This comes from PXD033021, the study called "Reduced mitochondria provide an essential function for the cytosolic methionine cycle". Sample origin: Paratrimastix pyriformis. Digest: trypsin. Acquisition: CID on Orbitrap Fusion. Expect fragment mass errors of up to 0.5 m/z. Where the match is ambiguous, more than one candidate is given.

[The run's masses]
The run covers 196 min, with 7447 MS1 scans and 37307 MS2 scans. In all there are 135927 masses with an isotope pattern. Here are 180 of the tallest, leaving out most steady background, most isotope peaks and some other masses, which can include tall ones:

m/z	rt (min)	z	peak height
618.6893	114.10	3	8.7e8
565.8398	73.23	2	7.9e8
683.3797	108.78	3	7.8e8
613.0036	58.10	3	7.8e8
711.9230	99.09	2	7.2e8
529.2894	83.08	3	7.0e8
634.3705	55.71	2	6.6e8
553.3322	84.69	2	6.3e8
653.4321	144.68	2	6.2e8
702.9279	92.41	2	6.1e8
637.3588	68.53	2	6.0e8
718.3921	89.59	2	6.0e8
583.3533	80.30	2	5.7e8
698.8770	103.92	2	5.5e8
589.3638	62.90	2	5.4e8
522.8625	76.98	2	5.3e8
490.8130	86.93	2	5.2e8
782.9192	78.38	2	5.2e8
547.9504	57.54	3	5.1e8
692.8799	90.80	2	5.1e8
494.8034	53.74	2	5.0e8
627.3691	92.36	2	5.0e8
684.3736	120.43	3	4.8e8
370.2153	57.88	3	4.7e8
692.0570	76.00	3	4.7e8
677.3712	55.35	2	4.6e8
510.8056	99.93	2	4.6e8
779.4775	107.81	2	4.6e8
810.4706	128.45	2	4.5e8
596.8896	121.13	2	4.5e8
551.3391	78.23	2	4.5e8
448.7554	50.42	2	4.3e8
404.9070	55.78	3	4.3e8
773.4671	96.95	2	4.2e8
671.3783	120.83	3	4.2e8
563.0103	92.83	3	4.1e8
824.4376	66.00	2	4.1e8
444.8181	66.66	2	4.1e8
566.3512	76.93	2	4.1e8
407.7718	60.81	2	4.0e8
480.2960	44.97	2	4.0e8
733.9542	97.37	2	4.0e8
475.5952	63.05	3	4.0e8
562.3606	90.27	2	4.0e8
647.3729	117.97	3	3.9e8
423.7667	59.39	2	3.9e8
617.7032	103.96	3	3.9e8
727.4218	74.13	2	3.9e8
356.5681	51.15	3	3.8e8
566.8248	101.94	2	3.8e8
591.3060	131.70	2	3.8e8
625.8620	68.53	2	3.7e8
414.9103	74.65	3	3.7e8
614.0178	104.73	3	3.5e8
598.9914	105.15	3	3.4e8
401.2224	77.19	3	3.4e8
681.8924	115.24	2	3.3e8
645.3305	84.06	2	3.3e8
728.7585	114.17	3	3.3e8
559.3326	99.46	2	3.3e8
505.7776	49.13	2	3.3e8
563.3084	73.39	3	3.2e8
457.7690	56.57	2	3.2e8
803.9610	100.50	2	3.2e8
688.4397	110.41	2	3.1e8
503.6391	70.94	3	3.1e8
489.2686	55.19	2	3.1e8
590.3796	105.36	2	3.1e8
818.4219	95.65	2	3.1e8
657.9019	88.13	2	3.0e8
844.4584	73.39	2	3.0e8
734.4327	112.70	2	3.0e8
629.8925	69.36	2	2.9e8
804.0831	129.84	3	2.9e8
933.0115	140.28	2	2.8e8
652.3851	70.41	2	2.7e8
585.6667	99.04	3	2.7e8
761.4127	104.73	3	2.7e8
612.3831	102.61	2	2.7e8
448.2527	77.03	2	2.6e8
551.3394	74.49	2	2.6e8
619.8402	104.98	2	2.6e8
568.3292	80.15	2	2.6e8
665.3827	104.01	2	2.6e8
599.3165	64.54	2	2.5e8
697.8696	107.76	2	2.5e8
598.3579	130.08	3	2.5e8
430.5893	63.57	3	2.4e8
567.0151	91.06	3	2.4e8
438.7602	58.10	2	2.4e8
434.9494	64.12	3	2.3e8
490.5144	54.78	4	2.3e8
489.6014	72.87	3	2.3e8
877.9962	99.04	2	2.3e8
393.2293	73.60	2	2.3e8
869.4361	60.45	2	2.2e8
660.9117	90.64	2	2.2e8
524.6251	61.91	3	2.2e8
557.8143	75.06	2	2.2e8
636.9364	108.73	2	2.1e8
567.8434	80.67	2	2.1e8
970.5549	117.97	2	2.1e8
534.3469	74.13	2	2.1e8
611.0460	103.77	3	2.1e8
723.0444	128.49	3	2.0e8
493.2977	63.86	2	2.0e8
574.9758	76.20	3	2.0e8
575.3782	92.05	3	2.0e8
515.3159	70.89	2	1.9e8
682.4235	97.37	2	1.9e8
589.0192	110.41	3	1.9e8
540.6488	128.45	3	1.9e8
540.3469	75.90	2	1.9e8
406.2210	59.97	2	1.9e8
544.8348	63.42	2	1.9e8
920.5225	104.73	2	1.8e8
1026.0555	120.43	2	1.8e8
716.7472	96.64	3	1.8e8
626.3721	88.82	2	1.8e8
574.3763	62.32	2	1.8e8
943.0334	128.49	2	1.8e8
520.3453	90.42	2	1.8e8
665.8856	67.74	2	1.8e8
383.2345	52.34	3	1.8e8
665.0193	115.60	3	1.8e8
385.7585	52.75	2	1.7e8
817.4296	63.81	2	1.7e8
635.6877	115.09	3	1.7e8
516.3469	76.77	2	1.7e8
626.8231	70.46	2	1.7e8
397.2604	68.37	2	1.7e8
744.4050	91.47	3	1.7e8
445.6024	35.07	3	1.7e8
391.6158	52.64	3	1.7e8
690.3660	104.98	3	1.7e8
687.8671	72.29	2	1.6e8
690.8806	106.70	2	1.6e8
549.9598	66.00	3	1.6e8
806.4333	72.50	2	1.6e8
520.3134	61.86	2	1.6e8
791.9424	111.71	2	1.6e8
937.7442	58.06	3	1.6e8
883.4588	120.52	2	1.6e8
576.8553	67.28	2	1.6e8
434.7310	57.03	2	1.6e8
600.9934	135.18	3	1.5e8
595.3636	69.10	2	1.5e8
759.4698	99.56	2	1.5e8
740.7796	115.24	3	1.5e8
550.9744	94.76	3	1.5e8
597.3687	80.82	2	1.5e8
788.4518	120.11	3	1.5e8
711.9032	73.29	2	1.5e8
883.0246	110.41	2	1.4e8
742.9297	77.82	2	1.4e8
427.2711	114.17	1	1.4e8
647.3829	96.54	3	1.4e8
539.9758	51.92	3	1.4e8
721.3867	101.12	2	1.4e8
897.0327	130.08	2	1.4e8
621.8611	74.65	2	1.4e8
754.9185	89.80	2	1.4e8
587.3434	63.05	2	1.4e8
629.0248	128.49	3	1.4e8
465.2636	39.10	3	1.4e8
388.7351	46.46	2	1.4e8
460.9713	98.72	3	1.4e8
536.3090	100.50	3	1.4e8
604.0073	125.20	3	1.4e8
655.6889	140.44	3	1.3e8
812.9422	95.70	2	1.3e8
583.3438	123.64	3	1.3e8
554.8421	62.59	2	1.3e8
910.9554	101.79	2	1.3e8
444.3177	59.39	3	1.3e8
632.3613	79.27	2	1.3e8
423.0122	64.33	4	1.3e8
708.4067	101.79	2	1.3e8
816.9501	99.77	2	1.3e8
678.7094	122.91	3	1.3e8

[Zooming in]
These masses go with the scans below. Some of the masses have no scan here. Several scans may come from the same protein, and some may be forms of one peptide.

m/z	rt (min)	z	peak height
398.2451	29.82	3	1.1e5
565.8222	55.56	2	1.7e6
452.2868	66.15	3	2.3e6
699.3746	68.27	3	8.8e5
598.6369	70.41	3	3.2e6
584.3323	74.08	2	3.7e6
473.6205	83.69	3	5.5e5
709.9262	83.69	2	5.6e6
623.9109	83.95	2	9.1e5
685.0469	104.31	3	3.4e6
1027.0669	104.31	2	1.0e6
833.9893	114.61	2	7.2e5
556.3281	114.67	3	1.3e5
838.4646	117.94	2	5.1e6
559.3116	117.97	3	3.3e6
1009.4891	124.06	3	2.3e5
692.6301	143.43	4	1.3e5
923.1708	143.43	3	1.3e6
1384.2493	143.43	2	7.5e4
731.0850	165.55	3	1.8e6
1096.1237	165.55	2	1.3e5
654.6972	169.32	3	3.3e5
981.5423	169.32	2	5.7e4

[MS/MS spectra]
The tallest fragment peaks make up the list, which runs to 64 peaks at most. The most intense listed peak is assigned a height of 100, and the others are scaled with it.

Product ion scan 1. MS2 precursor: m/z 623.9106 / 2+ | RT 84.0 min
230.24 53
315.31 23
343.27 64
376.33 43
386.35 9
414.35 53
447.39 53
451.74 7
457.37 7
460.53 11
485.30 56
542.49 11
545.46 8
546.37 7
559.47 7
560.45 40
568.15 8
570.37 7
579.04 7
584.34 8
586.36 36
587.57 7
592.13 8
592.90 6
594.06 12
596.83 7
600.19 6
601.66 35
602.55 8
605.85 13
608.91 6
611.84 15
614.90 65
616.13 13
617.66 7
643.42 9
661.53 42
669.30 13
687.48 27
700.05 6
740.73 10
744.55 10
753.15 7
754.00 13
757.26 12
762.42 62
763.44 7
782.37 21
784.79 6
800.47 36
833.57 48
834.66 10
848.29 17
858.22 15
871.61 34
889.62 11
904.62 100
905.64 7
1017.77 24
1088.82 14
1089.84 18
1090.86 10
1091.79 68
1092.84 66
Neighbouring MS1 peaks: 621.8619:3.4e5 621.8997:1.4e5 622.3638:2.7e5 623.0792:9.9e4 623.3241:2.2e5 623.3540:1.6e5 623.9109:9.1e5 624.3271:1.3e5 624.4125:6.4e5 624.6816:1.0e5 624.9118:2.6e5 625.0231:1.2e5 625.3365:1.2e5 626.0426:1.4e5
Top candidate: (tmt)-LAATTLAK(tmt)
Est. probability: 99%
Fragment assignments:
230.24 53 n/a
315.31 23 a1
343.27 64 b1
376.33 43 y1
386.35 9 a2
414.35 53 b2
447.39 53 y2
451.74 7 n/a
457.37 7 a3
460.53 11 n/a
485.30 56 b3
542.49 11 y3-H2O
545.46 8 n/a
546.37 7 n/a
559.47 7 n/a
560.45 40 y3
568.15 8 n/a
570.37 7 n/a
579.04 7 n/a
584.34 8 n/a
586.36 36 b4
587.57 7 n/a
592.13 8 n/a
592.90 6 n/a
594.06 12 n/a
596.83 7 n/a
600.19 6 n/a
601.66 35 n/a
602.55 8 n/a
605.85 13 n/a
608.91 6 n/a
611.84 15 n/a
614.90 65 precursor-H2O++
616.13 13 n/a
617.66 7 n/a
643.42 9 y4-H2O
661.53 42 y4
669.30 13 n/a
687.48 27 b5
700.05 6 n/a
740.73 10 n/a
744.55 10 y5-H2O
753.15 7 n/a
754.00 13 n/a
757.26 12 n/a
762.42 62 y5
763.44 7 y5 isotope
782.37 21 n/a
784.79 6 n/a
800.47 36 b6
833.57 48 y6
834.66 10 y6 isotope
848.29 17 n/a
858.22 15 n/a
871.61 34 b7
889.62 11 n/a
904.62 100 y7
905.64 7 y7 isotope
1017.77 24 n/a
1088.82 14 n/a
1089.84 18 n/a
1090.86 10 n/a
1091.79 68 n/a
1092.84 66 n/a

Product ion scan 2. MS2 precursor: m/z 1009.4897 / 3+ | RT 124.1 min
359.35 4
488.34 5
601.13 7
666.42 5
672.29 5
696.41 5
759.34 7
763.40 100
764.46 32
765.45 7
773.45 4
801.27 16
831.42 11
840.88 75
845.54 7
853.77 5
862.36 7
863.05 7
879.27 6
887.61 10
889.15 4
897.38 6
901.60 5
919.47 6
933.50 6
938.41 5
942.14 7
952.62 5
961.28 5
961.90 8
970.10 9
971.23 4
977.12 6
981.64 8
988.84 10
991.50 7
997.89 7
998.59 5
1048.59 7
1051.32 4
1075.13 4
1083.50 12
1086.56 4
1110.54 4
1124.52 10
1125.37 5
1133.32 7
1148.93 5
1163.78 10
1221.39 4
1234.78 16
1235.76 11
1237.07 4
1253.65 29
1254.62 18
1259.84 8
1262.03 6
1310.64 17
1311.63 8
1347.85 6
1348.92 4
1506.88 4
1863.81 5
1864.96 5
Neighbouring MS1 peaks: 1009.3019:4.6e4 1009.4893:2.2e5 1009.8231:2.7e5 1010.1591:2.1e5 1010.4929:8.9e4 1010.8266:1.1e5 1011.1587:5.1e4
Top candidate: (tmt)-EEIAEC(cam)YEGPSNALADWVPGVTHPR
Est. probability: 99%
Fragment assignments:
359.35 4 b1
488.34 5 b2
601.13 7 n/a
666.42 5 y6
672.29 5 b4
696.41 5 n/a
759.34 7 n/a
763.40 100 y7
764.46 32 y7 isotope
765.45 7 n/a
773.45 4 a5
801.27 16 b5
831.42 11 b13-H2O++
840.88 75 n/a
845.54 7 y8-NH3
853.77 5 n/a
862.36 7 y8
863.05 7 n/a
879.27 6 n/a
887.61 10 y17++
889.15 4 n/a
897.38 6 n/a
901.60 5 n/a
919.47 6 n/a
933.50 6 a6
938.41 5 n/a
942.14 7 n/a
952.62 5 n/a
961.28 5 b6
961.90 8 n/a
970.10 9 n/a
971.23 4 n/a
977.12 6 n/a
981.64 8 n/a
988.84 10 n/a
991.50 7 n/a
997.89 7 n/a
998.59 5 n/a
1048.59 7 y9
1051.32 4 n/a
1075.13 4 n/a
1083.50 12 n/a
1086.56 4 n/a
1110.54 4 n/a
1124.52 10 b7
1125.37 5 b7 isotope
1133.32 7 n/a
1148.93 5 n/a
1163.78 10 y10
1221.39 4 n/a
1234.78 16 y11
1235.76 11 y11 isotope
1237.07 4 n/a
1253.65 29 b8
1254.62 18 b8 isotope
1259.84 8 n/a
1262.03 6 n/a
1310.64 17 b9
1311.63 8 b9 isotope
1347.85 6 y12
1348.92 4 y12 isotope
1506.88 4 n/a
1863.81 5 b15
1864.96 5 b15 isotope

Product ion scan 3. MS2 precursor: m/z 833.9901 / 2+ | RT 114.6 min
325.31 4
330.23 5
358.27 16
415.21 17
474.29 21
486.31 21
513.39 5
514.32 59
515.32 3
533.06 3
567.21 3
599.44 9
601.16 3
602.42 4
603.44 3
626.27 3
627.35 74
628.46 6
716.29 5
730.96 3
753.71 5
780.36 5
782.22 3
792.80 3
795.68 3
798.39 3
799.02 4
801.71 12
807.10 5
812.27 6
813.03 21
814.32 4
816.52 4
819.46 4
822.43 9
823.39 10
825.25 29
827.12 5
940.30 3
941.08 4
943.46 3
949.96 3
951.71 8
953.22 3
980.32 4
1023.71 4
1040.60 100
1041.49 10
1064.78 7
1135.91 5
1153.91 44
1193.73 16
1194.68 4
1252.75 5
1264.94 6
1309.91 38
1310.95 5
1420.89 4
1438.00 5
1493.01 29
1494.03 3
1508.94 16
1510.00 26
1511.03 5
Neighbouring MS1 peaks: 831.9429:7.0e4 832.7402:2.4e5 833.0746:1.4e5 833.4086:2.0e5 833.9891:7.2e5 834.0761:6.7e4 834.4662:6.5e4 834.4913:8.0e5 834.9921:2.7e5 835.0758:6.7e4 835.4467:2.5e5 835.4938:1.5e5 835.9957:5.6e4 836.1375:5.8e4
Top candidate: (tmt)-QGVIPVQLEAIDR
Est. probability: 99%
Fragment assignments:
325.31 4 n/a
330.23 5 a1
358.27 16 b1
415.21 17 b2
474.29 21 y4
486.31 21 a3
513.39 5 n/a
514.32 59 b3
515.32 3 b3 isotope
533.06 3 n/a
567.21 3 n/a
599.44 9 a4
601.16 3 n/a
602.42 4 n/a
603.44 3 n/a
626.27 3 n/a
627.35 74 b4
628.46 6 b4 isotope
716.29 5 y6
730.96 3 n/a
753.71 5 n/a
780.36 5 n/a
782.22 3 n/a
792.80 3 n/a
795.68 3 n/a
798.39 3 n/a
799.02 4 n/a
801.71 12 n/a
807.10 5 n/a
812.27 6 n/a
813.03 21 n/a
814.32 4 n/a
816.52 4 n/a
819.46 4 n/a
822.43 9 n/a
823.39 10 b6
825.25 29 precursor-H2O++
827.12 5 n/a
940.30 3 n/a
941.08 4 n/a
943.46 3 y8
949.96 3 n/a
951.71 8 b7
953.22 3 n/a
980.32 4 n/a
1023.71 4 y9-NH3
1040.60 100 y9
1041.49 10 y9 isotope
1064.78 7 b8
1135.91 5 n/a
1153.91 44 y10
1193.73 16 b9
1194.68 4 b9 isotope
1252.75 5 y11
1264.94 6 b10
1309.91 38 y12
1310.95 5 y12 isotope
1420.89 4 n/a
1438.00 5 n/a
1493.01 29 b12
1494.03 3 b12 isotope
1508.94 16 n/a
1510.00 26 n/a
1511.03 5 n/a

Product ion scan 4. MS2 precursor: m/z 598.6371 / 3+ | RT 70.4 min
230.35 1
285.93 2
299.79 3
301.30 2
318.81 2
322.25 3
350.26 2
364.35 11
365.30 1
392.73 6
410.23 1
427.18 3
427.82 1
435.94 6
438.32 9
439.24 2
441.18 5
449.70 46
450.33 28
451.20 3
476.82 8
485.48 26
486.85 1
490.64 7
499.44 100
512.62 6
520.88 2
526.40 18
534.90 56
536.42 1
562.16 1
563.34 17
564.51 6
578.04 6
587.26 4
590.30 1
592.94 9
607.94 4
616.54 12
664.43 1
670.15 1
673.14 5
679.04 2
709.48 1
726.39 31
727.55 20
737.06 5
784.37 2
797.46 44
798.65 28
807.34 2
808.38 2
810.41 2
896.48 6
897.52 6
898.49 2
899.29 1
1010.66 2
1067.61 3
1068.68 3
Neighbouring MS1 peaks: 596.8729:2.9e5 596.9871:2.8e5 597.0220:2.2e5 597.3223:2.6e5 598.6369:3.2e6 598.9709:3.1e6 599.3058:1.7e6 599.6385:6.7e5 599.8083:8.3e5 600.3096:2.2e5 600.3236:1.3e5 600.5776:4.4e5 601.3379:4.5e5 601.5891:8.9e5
Top candidate: (tmt)-AHC(cam)EGNVAYIQFR
Est. probability: 99%
Fragment assignments:
230.35 1 n/a
285.93 2 n/a
299.79 3 b3++
301.30 2 n/a
318.81 2 n/a
322.25 3 y2
350.26 2 n/a
364.35 11 b4++
365.30 1 n/a
392.73 6 b5++
410.23 1 n/a
427.18 3 n/a
427.82 1 n/a
435.94 6 n/a
438.32 9 b2
439.24 2 b2 isotope
441.18 5 n/a
449.70 46 b6++
450.33 28 y3
451.20 3 y3 isotope
476.82 8 n/a
485.48 26 n/a
486.85 1 n/a
490.64 7 n/a
499.44 100 b7++
512.62 6 n/a
520.88 2 n/a
526.40 18 n/a
534.90 56 n/a
536.42 1 n/a
562.16 1 n/a
563.34 17 y4
564.51 6 y4 isotope
578.04 6 n/a
587.26 4 n/a
590.30 1 n/a
592.94 9 precursor-H2O+++
607.94 4 n/a
616.54 12 b9++
664.43 1 n/a
670.15 1 n/a
673.14 5 b10++
679.04 2 n/a
709.48 1 n/a
726.39 31 y5
727.55 20 n/a
737.06 5 b11++
784.37 2 b5
797.46 44 y6
798.65 28 y6 isotope
807.34 2 n/a
808.38 2 n/a
810.41 2 n/a
896.48 6 y7
897.52 6 n/a
898.49 2 n/a
899.29 1 n/a
1010.66 2 y8
1067.61 3 y9
1068.68 3 b8

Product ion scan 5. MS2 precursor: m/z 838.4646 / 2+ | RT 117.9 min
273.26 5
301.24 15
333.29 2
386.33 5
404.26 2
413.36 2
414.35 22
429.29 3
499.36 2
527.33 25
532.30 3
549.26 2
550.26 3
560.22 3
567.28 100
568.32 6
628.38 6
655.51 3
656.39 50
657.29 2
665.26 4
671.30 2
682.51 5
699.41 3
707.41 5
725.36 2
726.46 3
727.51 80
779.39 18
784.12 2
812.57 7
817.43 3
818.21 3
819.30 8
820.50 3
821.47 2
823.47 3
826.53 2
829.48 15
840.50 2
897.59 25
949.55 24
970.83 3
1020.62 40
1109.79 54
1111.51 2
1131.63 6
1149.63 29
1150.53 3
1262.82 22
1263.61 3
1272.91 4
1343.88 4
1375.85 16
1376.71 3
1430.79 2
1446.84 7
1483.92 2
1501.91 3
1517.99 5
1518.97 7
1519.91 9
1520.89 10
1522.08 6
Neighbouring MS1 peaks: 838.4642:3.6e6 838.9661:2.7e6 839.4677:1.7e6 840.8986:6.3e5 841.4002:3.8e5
Top candidate: (tmt)-ALLEALGPDYASAR
Est. probability: 99%
Fragment assignments:
273.26 5 a1
301.24 15 b1
333.29 2 y3
386.33 5 n/a
404.26 2 y4
413.36 2 n/a
414.35 22 b2
429.29 3 n/a
499.36 2 a3
527.33 25 b3
532.30 3 n/a
549.26 2 y5-H2O
550.26 3 y5-NH3
560.22 3 n/a
567.28 100 y5
568.32 6 y5 isotope
628.38 6 a4
655.51 3 n/a
656.39 50 b4
657.29 2 b4 isotope
665.26 4 y6-NH3
671.30 2 n/a
682.51 5 y6
699.41 3 n/a
707.41 5 n/a
725.36 2 n/a
726.46 3 n/a
727.51 80 b5
779.39 18 y7
784.12 2 n/a
812.57 7 a6
817.43 3 n/a
818.21 3 n/a
819.30 8 n/a
820.50 3 n/a
821.47 2 n/a
823.47 3 n/a
826.53 2 n/a
829.48 15 precursor-H2O++
840.50 2 b6
897.59 25 b7
949.55 24 y9
970.83 3 n/a
1020.62 40 y10
1109.79 54 b9
1111.51 2 n/a
1131.63 6 y11-H2O
1149.63 29 y11
1150.53 3 y11 isotope
1262.82 22 y12
1263.61 3 n/a
1272.91 4 n/a
1343.88 4 b11
1375.85 16 y13
1376.71 3 y13 isotope
1430.79 2 b12
1446.84 7 n/a
1483.92 2 b13-H2O
1501.91 3 b13
1517.99 5 n/a
1518.97 7 n/a
1519.91 9 n/a
1520.89 10 n/a
1522.08 6 n/a

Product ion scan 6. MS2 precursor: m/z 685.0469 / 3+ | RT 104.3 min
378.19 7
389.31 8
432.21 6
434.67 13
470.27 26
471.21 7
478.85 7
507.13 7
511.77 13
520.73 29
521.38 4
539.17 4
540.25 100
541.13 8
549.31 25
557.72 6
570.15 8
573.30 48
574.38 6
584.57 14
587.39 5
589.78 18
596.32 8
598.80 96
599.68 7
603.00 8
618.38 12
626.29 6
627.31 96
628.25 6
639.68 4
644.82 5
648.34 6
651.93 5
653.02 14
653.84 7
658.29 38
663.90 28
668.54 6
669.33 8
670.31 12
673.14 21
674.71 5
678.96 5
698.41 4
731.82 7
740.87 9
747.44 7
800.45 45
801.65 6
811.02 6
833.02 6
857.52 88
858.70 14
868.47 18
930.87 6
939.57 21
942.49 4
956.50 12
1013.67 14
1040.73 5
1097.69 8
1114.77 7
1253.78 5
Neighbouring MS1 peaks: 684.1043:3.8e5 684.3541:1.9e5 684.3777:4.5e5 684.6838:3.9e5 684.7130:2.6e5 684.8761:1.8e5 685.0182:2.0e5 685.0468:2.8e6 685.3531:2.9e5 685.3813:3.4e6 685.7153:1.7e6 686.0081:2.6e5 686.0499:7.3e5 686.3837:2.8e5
Top candidate: (tmt)-GADNAPLATGVGINPSTLR
Est. probability: 99%
Fragment assignments:
378.19 7 n/a
389.31 8 y3
432.21 6 n/a
434.67 13 n/a
470.27 26 n/a
471.21 7 n/a
478.85 7 y9++
507.13 7 n/a
511.77 13 b9-H2O++
520.73 29 b9++
521.38 4 n/a
539.17 4 n/a
540.25 100 b10-H2O++
541.13 8 n/a
549.31 25 n/a
557.72 6 y11++
570.15 8 n/a
573.30 48 y5
574.38 6 y5 isotope
584.57 14 y12-H2O++
587.39 5 b4
589.78 18 b11-H2O++
596.32 8 n/a
598.80 96 b11++
599.68 7 n/a
603.00 8 n/a
618.38 12 b12-H2O++
626.29 6 n/a
627.31 96 b12++
628.25 6 n/a
639.68 4 n/a
644.82 5 n/a
648.34 6 n/a
651.93 5 n/a
653.02 14 n/a
653.84 7 n/a
658.29 38 b5
663.90 28 n/a
668.54 6 n/a
669.33 8 y6-H2O
670.31 12 y6-NH3
673.14 21 n/a
674.71 5 n/a
678.96 5 n/a
698.41 4 y14++
731.82 7 n/a
740.87 9 b14++
747.44 7 n/a
800.45 45 y7
801.65 6 y7 isotope
811.02 6 n/a
833.02 6 b16++
857.52 88 y8
858.70 14 y8 isotope
868.47 18 b7
930.87 6 n/a
939.57 21 b8 or y9-NH3
942.49 4 n/a
956.50 12 y9
1013.67 14 y10
1040.73 5 n/a
1097.69 8 b10 or y11-NH3
1114.77 7 y11
1253.78 5 b12

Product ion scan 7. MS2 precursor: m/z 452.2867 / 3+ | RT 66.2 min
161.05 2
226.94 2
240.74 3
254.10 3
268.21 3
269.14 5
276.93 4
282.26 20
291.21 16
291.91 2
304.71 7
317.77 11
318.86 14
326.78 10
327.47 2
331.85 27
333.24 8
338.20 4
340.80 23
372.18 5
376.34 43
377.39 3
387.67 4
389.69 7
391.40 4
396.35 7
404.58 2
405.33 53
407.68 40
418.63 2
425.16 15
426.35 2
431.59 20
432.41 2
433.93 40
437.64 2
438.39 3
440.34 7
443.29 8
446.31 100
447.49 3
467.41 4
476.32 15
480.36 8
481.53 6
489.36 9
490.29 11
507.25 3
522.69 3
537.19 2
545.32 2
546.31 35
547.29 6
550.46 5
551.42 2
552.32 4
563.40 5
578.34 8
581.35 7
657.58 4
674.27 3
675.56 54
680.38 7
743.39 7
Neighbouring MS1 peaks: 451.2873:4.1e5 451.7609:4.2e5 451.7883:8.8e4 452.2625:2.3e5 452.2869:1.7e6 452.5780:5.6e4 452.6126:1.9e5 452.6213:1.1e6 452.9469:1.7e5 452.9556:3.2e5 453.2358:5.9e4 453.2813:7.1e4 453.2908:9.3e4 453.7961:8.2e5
Top candidate: (tmt)-LHTVEGIK(tmt)
Est. probability: 99%
Fragment assignments:
161.05 2 n/a
226.94 2 n/a
240.74 3 n/a
254.10 3 n/a
268.21 3 n/a
269.14 5 n/a
276.93 4 n/a
282.26 20 n/a
291.21 16 b3++
291.91 2 n/a
304.71 7 n/a
317.77 11 n/a
318.86 14 n/a
326.78 10 n/a
327.47 2 n/a
331.85 27 b4-H2O++
333.24 8 n/a
338.20 4 n/a
340.80 23 b4++
372.18 5 n/a
376.34 43 y1
377.39 3 y1 isotope
387.67 4 n/a
389.69 7 n/a
391.40 4 n/a
396.35 7 n/a
404.58 2 n/a
405.33 53 b5++
407.68 40 n/a
418.63 2 n/a
425.16 15 n/a
426.35 2 n/a
431.59 20 n/a
432.41 2 n/a
433.93 40 b6++
437.64 2 n/a
438.39 3 y6++
440.34 7 n/a
443.29 8 n/a
446.31 100 precursor-H2O+++
447.49 3 n/a
467.41 4 n/a
476.32 15 n/a
480.36 8 b2
481.53 6 n/a
489.36 9 y2
490.29 11 b7++
507.25 3 n/a
522.69 3 n/a
537.19 2 n/a
545.32 2 n/a
546.31 35 y3
547.29 6 y3 isotope
550.46 5 n/a
551.42 2 n/a
552.32 4 n/a
563.40 5 b3-H2O
578.34 8 n/a
581.35 7 b3
657.58 4 n/a
674.27 3 n/a
675.56 54 y4
680.38 7 b4
743.39 7 n/a

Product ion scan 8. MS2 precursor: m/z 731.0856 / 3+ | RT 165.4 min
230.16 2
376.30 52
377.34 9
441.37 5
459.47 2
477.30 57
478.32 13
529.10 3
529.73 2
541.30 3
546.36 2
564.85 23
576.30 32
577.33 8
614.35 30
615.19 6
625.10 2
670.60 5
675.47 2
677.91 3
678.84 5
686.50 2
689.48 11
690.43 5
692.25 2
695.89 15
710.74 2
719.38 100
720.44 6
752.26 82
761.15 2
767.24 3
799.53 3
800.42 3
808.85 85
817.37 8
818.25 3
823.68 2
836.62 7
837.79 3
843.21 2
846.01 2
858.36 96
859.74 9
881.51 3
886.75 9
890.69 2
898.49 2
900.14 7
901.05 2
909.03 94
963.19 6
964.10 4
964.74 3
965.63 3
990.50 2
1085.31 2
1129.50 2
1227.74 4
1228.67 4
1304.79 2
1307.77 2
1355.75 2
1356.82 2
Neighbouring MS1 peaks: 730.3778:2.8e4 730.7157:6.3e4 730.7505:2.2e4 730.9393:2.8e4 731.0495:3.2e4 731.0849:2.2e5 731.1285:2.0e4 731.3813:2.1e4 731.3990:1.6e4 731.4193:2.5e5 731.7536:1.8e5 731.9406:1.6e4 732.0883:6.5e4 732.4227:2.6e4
Top candidate: (tmt)-DNINIEEAVQFLVTK(tmt)
Est. probability: 99%
Fragment assignments:
230.16 2 n/a
376.30 52 y1
377.34 9 y1 isotope
441.37 5 n/a
459.47 2 n/a
477.30 57 y2
478.32 13 y2 isotope
529.10 3 n/a
529.73 2 n/a
541.30 3 n/a
546.36 2 n/a
564.85 23 b8++
576.30 32 y3
577.33 8 y3 isotope
614.35 30 b9++
615.19 6 n/a
625.10 2 n/a
670.60 5 n/a
675.47 2 n/a
677.91 3 n/a
678.84 5 n/a
686.50 2 n/a
689.48 11 y4
690.43 5 y4 isotope
692.25 2 n/a
695.89 15 n/a
710.74 2 n/a
719.38 100 n/a
720.44 6 n/a
752.26 82 b11++
761.15 2 n/a
767.24 3 n/a
799.53 3 n/a
800.42 3 n/a
808.85 85 b12++
817.37 8 n/a
818.25 3 n/a
823.68 2 n/a
836.62 7 y5
837.79 3 y5 isotope
843.21 2 n/a
846.01 2 n/a
858.36 96 b13++
859.74 9 n/a
881.51 3 n/a
886.75 9 n/a
890.69 2 n/a
898.49 2 n/a
900.14 7 n/a
901.05 2 n/a
909.03 94 n/a
963.19 6 n/a
964.10 4 n/a
964.74 3 y6
965.63 3 n/a
990.50 2 n/a
1085.31 2 n/a
1129.50 2 n/a
1227.74 4 b9
1228.67 4 b9 isotope
1304.79 2 n/a
1307.77 2 n/a
1355.75 2 b10
1356.82 2 n/a

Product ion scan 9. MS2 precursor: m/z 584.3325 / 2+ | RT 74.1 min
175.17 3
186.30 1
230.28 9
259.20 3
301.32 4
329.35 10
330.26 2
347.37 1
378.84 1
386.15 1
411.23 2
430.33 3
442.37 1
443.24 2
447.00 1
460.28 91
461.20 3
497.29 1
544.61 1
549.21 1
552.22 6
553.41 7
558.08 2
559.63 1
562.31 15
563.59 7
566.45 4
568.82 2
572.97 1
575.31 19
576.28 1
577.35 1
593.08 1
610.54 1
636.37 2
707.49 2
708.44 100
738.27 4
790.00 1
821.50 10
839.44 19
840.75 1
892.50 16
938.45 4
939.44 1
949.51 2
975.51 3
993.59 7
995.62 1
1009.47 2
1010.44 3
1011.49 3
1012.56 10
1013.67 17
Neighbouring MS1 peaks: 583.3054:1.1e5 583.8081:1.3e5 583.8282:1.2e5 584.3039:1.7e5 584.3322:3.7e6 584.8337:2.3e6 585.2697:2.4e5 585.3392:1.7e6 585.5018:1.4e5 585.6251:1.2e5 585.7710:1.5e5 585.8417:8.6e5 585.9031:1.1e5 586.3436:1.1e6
Top candidate: (tmt)-VTYDLATR
Est. probability: 99%
Fragment assignments:
175.17 3 y1
186.30 1 n/a
230.28 9 n/a
259.20 3 y2-NH3
301.32 4 a1
329.35 10 b1
330.26 2 n/a
347.37 1 n/a
378.84 1 n/a
386.15 1 n/a
411.23 2 n/a
430.33 3 b2
442.37 1 n/a
443.24 2 n/a
447.00 1 n/a
460.28 91 y4
461.20 3 y4 isotope
497.29 1 n/a
544.61 1 n/a
549.21 1 n/a
552.22 6 n/a
553.41 7 n/a
558.08 2 n/a
559.63 1 n/a
562.31 15 n/a
563.59 7 n/a
566.45 4 n/a
568.82 2 n/a
572.97 1 n/a
575.31 19 n/a
576.28 1 n/a
577.35 1 n/a
593.08 1 n/a
610.54 1 n/a
636.37 2 n/a
707.49 2 n/a
708.44 100 b4
738.27 4 y6
790.00 1 n/a
821.50 10 b5
839.44 19 y7
840.75 1 n/a
892.50 16 b6
938.45 4 n/a
939.44 1 n/a
949.51 2 n/a
975.51 3 b7-H2O
993.59 7 b7
995.62 1 n/a
1009.47 2 n/a
1010.44 3 n/a
1011.49 3 n/a
1012.56 10 n/a
1013.67 17 n/a

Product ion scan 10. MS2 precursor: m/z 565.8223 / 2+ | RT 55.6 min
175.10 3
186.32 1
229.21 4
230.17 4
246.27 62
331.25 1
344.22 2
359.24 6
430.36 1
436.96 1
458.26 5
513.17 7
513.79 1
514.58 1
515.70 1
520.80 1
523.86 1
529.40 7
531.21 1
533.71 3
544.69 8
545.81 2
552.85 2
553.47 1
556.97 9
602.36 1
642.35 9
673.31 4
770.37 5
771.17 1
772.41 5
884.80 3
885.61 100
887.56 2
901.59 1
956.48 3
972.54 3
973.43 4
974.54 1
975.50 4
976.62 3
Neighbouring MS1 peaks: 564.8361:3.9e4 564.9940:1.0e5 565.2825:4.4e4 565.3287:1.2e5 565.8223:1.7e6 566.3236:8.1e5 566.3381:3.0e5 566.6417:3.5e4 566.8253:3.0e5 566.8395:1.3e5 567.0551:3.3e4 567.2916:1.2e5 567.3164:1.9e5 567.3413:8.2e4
Top candidate: (tmt)-EAQDVIAR
Est. probability: 90%
Fragment assignments:
175.10 3 y1
186.32 1 n/a
229.21 4 y2-NH3
230.17 4 n/a
246.27 62 y2
331.25 1 n/a
344.22 2 n/a
359.24 6 n/a
430.36 1 n/a
436.96 1 n/a
458.26 5 y4
513.17 7 n/a
513.79 1 n/a
514.58 1 n/a
515.70 1 n/a
520.80 1 n/a
523.86 1 n/a
529.40 7 n/a
531.21 1 n/a
533.71 3 n/a
544.69 8 n/a
545.81 2 n/a
552.85 2 n/a
553.47 1 n/a
556.97 9 precursor-H2O++
602.36 1 n/a
642.35 9 n/a
673.31 4 b4
770.37 5 n/a
771.17 1 n/a
772.41 5 n/a
884.80 3 n/a
885.61 100 b6
887.56 2 n/a
901.59 1 n/a
956.48 3 b7
972.54 3 n/a
973.43 4 n/a
974.54 1 n/a
975.50 4 n/a
976.62 3 n/a

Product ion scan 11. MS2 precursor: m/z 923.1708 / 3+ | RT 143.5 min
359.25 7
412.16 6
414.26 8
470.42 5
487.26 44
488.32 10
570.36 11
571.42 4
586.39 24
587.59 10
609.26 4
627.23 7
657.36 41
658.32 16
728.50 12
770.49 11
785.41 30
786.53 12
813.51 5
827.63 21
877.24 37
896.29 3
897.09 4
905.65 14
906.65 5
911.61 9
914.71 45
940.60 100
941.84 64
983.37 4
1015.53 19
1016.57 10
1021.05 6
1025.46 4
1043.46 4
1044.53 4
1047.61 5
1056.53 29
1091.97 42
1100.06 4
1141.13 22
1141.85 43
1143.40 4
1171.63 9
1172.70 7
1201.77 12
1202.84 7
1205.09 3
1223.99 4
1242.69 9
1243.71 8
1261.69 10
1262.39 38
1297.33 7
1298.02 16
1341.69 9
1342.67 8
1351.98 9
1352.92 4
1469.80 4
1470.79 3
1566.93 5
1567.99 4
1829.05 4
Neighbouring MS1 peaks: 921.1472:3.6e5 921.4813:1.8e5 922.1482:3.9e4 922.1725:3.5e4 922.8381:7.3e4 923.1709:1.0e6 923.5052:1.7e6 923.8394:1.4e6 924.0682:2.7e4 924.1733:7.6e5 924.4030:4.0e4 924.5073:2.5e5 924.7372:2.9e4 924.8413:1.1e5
Top candidate: (tmt)-ALGVSLGIPNAESQWTEGAAVQLAR
Est. probability: 99%
Fragment assignments:
359.25 7 y3
412.16 6 n/a
414.26 8 b2
470.42 5 n/a
487.26 44 y4
488.32 10 y4 isotope
570.36 11 b4
571.42 4 b4 isotope
586.39 24 y5
587.59 10 n/a
609.26 4 n/a
627.23 7 n/a
657.36 41 y6 or b5
658.32 16 n/a
728.50 12 y7
770.49 11 b6
785.41 30 y8
786.53 12 y8 isotope
813.51 5 n/a
827.63 21 b7
877.24 37 b15++
896.29 3 n/a
897.09 4 n/a
905.65 14 y17-H2O++
906.65 5 n/a
911.61 9 n/a
914.71 45 y17++
940.60 100 b8
941.84 64 n/a
983.37 4 n/a
1015.53 19 y10
1016.57 10 y10 isotope
1021.05 6 n/a
1025.46 4 n/a
1043.46 4 n/a
1044.53 4 n/a
1047.61 5 n/a
1056.53 29 y20++ or b19++
1091.97 42 b20++
1100.06 4 y21++
1141.13 22 b21++
1141.85 43 n/a
1143.40 4 n/a
1171.63 9 n/a
1172.70 7 n/a
1201.77 12 y11
1202.84 7 y11 isotope
1205.09 3 b22++
1223.99 4 n/a
1242.69 9 n/a
1243.71 8 n/a
1261.69 10 b23++
1262.39 38 n/a
1297.33 7 b24++
1298.02 16 n/a
1341.69 9 n/a
1342.67 8 n/a
1351.98 9 n/a
1352.92 4 n/a
1469.80 4 n/a
1470.79 3 n/a
1566.93 5 b14
1567.99 4 b14 isotope
1829.05 4 n/a

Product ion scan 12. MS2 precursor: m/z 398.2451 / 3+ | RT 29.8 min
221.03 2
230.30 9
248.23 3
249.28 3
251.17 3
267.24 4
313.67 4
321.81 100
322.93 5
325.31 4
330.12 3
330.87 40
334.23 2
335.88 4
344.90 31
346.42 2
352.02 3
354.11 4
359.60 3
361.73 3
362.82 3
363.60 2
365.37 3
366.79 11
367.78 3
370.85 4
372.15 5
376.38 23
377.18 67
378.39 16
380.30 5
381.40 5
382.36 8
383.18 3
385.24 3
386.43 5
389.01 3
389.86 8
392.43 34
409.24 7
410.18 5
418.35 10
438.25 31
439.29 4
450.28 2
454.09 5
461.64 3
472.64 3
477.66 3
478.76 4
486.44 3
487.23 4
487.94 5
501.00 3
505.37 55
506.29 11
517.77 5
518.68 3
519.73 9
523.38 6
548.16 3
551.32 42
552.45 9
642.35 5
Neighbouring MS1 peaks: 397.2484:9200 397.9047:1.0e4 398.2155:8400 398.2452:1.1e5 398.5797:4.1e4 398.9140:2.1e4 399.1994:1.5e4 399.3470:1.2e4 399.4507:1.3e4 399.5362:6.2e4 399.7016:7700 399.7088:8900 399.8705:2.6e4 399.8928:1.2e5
Top candidate: no confident match

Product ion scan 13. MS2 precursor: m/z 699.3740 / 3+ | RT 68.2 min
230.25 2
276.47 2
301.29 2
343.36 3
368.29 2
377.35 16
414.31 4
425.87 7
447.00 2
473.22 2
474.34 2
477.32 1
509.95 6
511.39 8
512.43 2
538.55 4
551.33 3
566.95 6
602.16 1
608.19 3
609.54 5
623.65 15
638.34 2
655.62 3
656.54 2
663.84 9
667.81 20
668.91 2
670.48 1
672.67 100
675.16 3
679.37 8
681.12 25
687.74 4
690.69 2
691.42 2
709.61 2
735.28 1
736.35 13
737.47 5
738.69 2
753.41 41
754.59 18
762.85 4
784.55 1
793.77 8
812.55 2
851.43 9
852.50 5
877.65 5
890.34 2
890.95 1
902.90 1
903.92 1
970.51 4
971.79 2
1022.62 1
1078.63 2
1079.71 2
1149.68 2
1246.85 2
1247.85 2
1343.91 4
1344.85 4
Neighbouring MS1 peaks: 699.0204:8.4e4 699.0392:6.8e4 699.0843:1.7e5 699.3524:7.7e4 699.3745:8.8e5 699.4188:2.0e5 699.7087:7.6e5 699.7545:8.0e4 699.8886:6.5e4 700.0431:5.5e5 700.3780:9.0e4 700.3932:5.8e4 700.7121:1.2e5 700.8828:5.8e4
Top candidate: (tmt)-ALHSDPPAGGLDGPAPAPAR
Est. probability: 99%
Fragment assignments:
230.25 2 n/a
276.47 2 n/a
301.29 2 n/a
343.36 3 n/a
368.29 2 n/a
377.35 16 b5++
414.31 4 n/a
425.87 7 b6++
447.00 2 n/a
473.22 2 n/a
474.34 2 n/a
477.32 1 n/a
509.95 6 b8++
511.39 8 y5 or y11++
512.43 2 n/a
538.55 4 n/a
551.33 3 b3
566.95 6 n/a
602.16 1 n/a
608.19 3 n/a
609.54 5 n/a
623.65 15 b11++ or y14++
638.34 2 n/a
655.62 3 n/a
656.54 2 n/a
663.84 9 y15-NH3++ or y15-H2O++
667.81 20 n/a
668.91 2 n/a
670.48 1 n/a
672.67 100 y15++
675.16 3 n/a
679.37 8 y7
681.12 25 b12++
687.74 4 n/a
690.69 2 n/a
691.42 2 n/a
709.61 2 b13++
735.28 1 n/a
736.35 13 y8
737.47 5 y8 isotope
738.69 2 n/a
753.41 41 b5
754.59 18 b5 isotope
762.85 4 n/a
784.55 1 n/a
793.77 8 b15++
812.55 2 n/a
851.43 9 y9
852.50 5 y9 isotope
877.65 5 b17++
890.34 2 n/a
890.95 1 n/a
902.90 1 n/a
903.92 1 n/a
970.51 4 n/a
971.79 2 n/a
1022.62 1 n/a
1078.63 2 n/a
1079.71 2 n/a
1149.68 2 n/a
1246.85 2 n/a
1247.85 2 n/a
1343.91 4 n/a
1344.85 4 n/a

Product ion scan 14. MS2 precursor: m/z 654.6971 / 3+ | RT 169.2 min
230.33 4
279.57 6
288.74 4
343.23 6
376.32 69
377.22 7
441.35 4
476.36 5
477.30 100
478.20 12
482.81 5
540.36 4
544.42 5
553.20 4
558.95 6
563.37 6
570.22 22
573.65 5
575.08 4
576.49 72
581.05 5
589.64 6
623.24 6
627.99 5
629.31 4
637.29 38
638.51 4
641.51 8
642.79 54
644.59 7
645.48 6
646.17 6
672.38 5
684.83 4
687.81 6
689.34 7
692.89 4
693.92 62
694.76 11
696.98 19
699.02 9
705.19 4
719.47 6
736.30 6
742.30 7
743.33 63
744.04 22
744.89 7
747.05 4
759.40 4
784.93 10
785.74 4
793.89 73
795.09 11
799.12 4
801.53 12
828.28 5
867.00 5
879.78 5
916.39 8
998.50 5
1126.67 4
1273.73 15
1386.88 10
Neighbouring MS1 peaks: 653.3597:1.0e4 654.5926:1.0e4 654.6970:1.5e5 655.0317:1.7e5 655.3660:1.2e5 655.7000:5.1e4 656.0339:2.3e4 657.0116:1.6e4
Compared with scan 8, the neutral mass is about 229.17 Da lighter. Recurring here: scan 8's y1, y2, y3 and y4. Shifted by that mass, divided by the ion's charge: that scan's b9 to 998.50, b10 to 1126.67, b11++ to 637.29, b12++ to 693.92, b13++ to 743.33.
Top candidate: DNINIEEAVQFLVTK(tmt)
Est. probability: 99%
Fragment assignments:
230.33 4 n/a
279.57 6 n/a
288.74 4 y3++
343.23 6 b3
376.32 69 y1
377.22 7 y1 isotope
441.35 4 n/a
476.36 5 n/a
477.30 100 y2
478.20 12 y2 isotope
482.81 5 y6++
540.36 4 n/a
544.42 5 n/a
553.20 4 b5-NH3
558.95 6 n/a
563.37 6 n/a
570.22 22 b5
573.65 5 n/a
575.08 4 n/a
576.49 72 y3
581.05 5 n/a
589.64 6 n/a
623.24 6 n/a
627.99 5 n/a
629.31 4 n/a
637.29 38 b11++
638.51 4 n/a
641.51 8 n/a
642.79 54 n/a
644.59 7 n/a
645.48 6 n/a
646.17 6 n/a
672.38 5 n/a
684.83 4 n/a
687.81 6 n/a
689.34 7 y4
692.89 4 n/a
693.92 62 b12++
694.76 11 n/a
696.98 19 y10++
699.02 9 n/a
705.19 4 n/a
719.47 6 n/a
736.30 6 n/a
742.30 7 n/a
743.33 63 b13++
744.04 22 n/a
744.89 7 n/a
747.05 4 n/a
759.40 4 n/a
784.93 10 b14-H2O++
785.74 4 n/a
793.89 73 b14++
795.09 11 n/a
799.12 4 n/a
801.53 12 y12-H2O++
828.28 5 b7
867.00 5 y13++
879.78 5 n/a
916.39 8 n/a
998.50 5 b9
1126.67 4 b10
1273.73 15 b11
1386.88 10 b12

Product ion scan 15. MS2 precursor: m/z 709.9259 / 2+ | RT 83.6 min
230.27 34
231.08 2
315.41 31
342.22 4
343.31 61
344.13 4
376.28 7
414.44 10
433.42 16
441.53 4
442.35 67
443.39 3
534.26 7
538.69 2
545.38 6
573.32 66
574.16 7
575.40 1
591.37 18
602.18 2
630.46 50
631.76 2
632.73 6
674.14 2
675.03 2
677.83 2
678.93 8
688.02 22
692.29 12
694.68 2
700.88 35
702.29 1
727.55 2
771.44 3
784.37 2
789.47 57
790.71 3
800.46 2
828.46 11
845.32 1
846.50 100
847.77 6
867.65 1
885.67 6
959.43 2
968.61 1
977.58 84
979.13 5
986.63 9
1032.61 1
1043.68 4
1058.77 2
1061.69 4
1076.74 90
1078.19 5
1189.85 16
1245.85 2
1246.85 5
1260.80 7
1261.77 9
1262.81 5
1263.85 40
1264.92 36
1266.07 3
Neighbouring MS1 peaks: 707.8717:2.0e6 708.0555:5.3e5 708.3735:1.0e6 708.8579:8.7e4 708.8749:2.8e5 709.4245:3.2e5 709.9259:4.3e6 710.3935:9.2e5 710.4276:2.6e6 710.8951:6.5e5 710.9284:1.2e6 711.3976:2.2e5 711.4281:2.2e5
Top candidate: (tmt)-IVMGPTGTGK(tmt)
Est. probability: 99%
Fragment assignments:
230.27 34 n/a
231.08 2 n/a
315.41 31 a1
342.22 4 n/a
343.31 61 b1
344.13 4 n/a
376.28 7 y1
414.44 10 a2
433.42 16 y2
441.53 4 n/a
442.35 67 b2
443.39 3 b2 isotope
534.26 7 y3
538.69 2 n/a
545.38 6 a3
573.32 66 b3
574.16 7 b3 isotope
575.40 1 n/a
591.37 18 y4
602.18 2 n/a
630.46 50 b4
631.76 2 n/a
632.73 6 n/a
674.14 2 n/a
675.03 2 n/a
677.83 2 n/a
678.93 8 n/a
688.02 22 n/a
692.29 12 y5
694.68 2 n/a
700.88 35 precursor-H2O++
702.29 1 n/a
727.55 2 b5
771.44 3 y6-H2O
784.37 2 n/a
789.47 57 y6
790.71 3 n/a
800.46 2 a6
828.46 11 b6
845.32 1 n/a
846.50 100 y7
847.77 6 n/a
867.65 1 n/a
885.67 6 b7
959.43 2 y8-H2O
968.61 1 n/a
977.58 84 y8
979.13 5 n/a
986.63 9 b8
1032.61 1 n/a
1043.68 4 b9
1058.77 2 n/a
1061.69 4 n/a
1076.74 90 y9
1078.19 5 n/a
1189.85 16 n/a
1245.85 2 n/a
1246.85 5 n/a
1260.80 7 n/a
1261.77 9 n/a
1262.81 5 n/a
1263.85 40 n/a
1264.92 36 n/a
1266.07 3 n/a

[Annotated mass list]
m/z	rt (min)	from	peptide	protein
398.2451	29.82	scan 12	not assigned	-
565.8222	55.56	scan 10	(tmt)-EAQDVIAR	ATP-dependent RNA helicase TDRD9 (A0ABQ8U524)
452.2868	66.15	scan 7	(tmt)-LHTVEGIK(tmt)	ATP-dependent RNA helicase TDRD9 (A0ABQ8U524)
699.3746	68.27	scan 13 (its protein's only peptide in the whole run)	(tmt)-ALHSDPPAGGLDGPAPAPAR	Leucine rich repeat family protein (A0ABQ8UTL3) (rests on one peptide)
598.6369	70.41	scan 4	(tmt)-AHC(cam)EGNVAYIQFR	ATP-dependent RNA helicase TDRD9 (A0ABQ8U524)
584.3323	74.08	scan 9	(tmt)-VTYDLATR	ATP-dependent RNA helicase TDRD9 (A0ABQ8U524)
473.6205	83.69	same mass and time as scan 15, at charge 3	(tmt)-IVMGPTGTGK(tmt)	ATP-dependent RNA helicase TDRD9 (A0ABQ8U524)
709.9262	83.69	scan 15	(tmt)-IVMGPTGTGK(tmt)	ATP-dependent RNA helicase TDRD9 (A0ABQ8U524)
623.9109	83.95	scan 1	(tmt)-LAATTLAK(tmt)	ATP-dependent RNA helicase TDRD9 (A0ABQ8U524)
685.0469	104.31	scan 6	(tmt)-GADNAPLATGVGINPSTLR	Hydrogenase-like Nar1 protein (A0ABQ8UGR6)
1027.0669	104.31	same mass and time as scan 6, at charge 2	(tmt)-GADNAPLATGVGINPSTLR	Hydrogenase-like Nar1 protein (A0ABQ8UGR6)
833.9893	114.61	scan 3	(tmt)-QGVIPVQLEAIDR	PAS domain S-box protein (A0ABQ8UV55)
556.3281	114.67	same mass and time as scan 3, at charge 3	(tmt)-QGVIPVQLEAIDR	PAS domain S-box protein (A0ABQ8UV55)
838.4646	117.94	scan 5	(tmt)-ALLEALGPDYASAR	Hydrogenase-like Nar1 protein (A0ABQ8UGR6)
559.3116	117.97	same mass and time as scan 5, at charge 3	(tmt)-ALLEALGPDYASAR	Hydrogenase-like Nar1 protein (A0ABQ8UGR6)
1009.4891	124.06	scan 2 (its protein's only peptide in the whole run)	(tmt)-EEIAEC(cam)YEGPSNALADWVPGVTHPR	5'-nucleotidase (A0ABQ8UFC8) (rests on one peptide)
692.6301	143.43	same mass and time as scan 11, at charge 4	(tmt)-ALGVSLGIPNAESQWTEGAAVQLAR	Hydrogenase-like Nar1 protein (A0ABQ8UGR6)
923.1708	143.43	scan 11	(tmt)-ALGVSLGIPNAESQWTEGAAVQLAR	Hydrogenase-like Nar1 protein (A0ABQ8UGR6)
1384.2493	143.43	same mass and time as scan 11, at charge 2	(tmt)-ALGVSLGIPNAESQWTEGAAVQLAR	Hydrogenase-like Nar1 protein (A0ABQ8UGR6)
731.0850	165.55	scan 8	(tmt)-DNINIEEAVQFLVTK(tmt)	Ras-related protein Rab (A0ABQ8UNR5)
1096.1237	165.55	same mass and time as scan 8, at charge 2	(tmt)-DNINIEEAVQFLVTK(tmt)	Ras-related protein Rab (A0ABQ8UNR5)
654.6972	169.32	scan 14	DNINIEEAVQFLVTK(tmt)	Ras-related protein Rab (A0ABQ8UNR5)
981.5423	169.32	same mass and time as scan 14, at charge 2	DNINIEEAVQFLVTK(tmt)	Ras-related protein Rab (A0ABQ8UNR5)

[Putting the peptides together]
- Scans 1, 4, 7, 9, 10 and 15: 6 peptides of ATP-dependent RNA helicase TDRD9 (PAPYR_10848, A0ABQ8U524). These scans cover residues 167-176, 205-212, 409-416, 567-574, 985-997 and 1154-1161 of its 1284 residues.
- Scans 5, 6 and 11: 3 peptides of Hydrogenase-like Nar1 protein (PAPYR_8084, A0ABQ8UGR6). These scans cover residues 302-326, 418-431 and 442-460 of its 461 residues.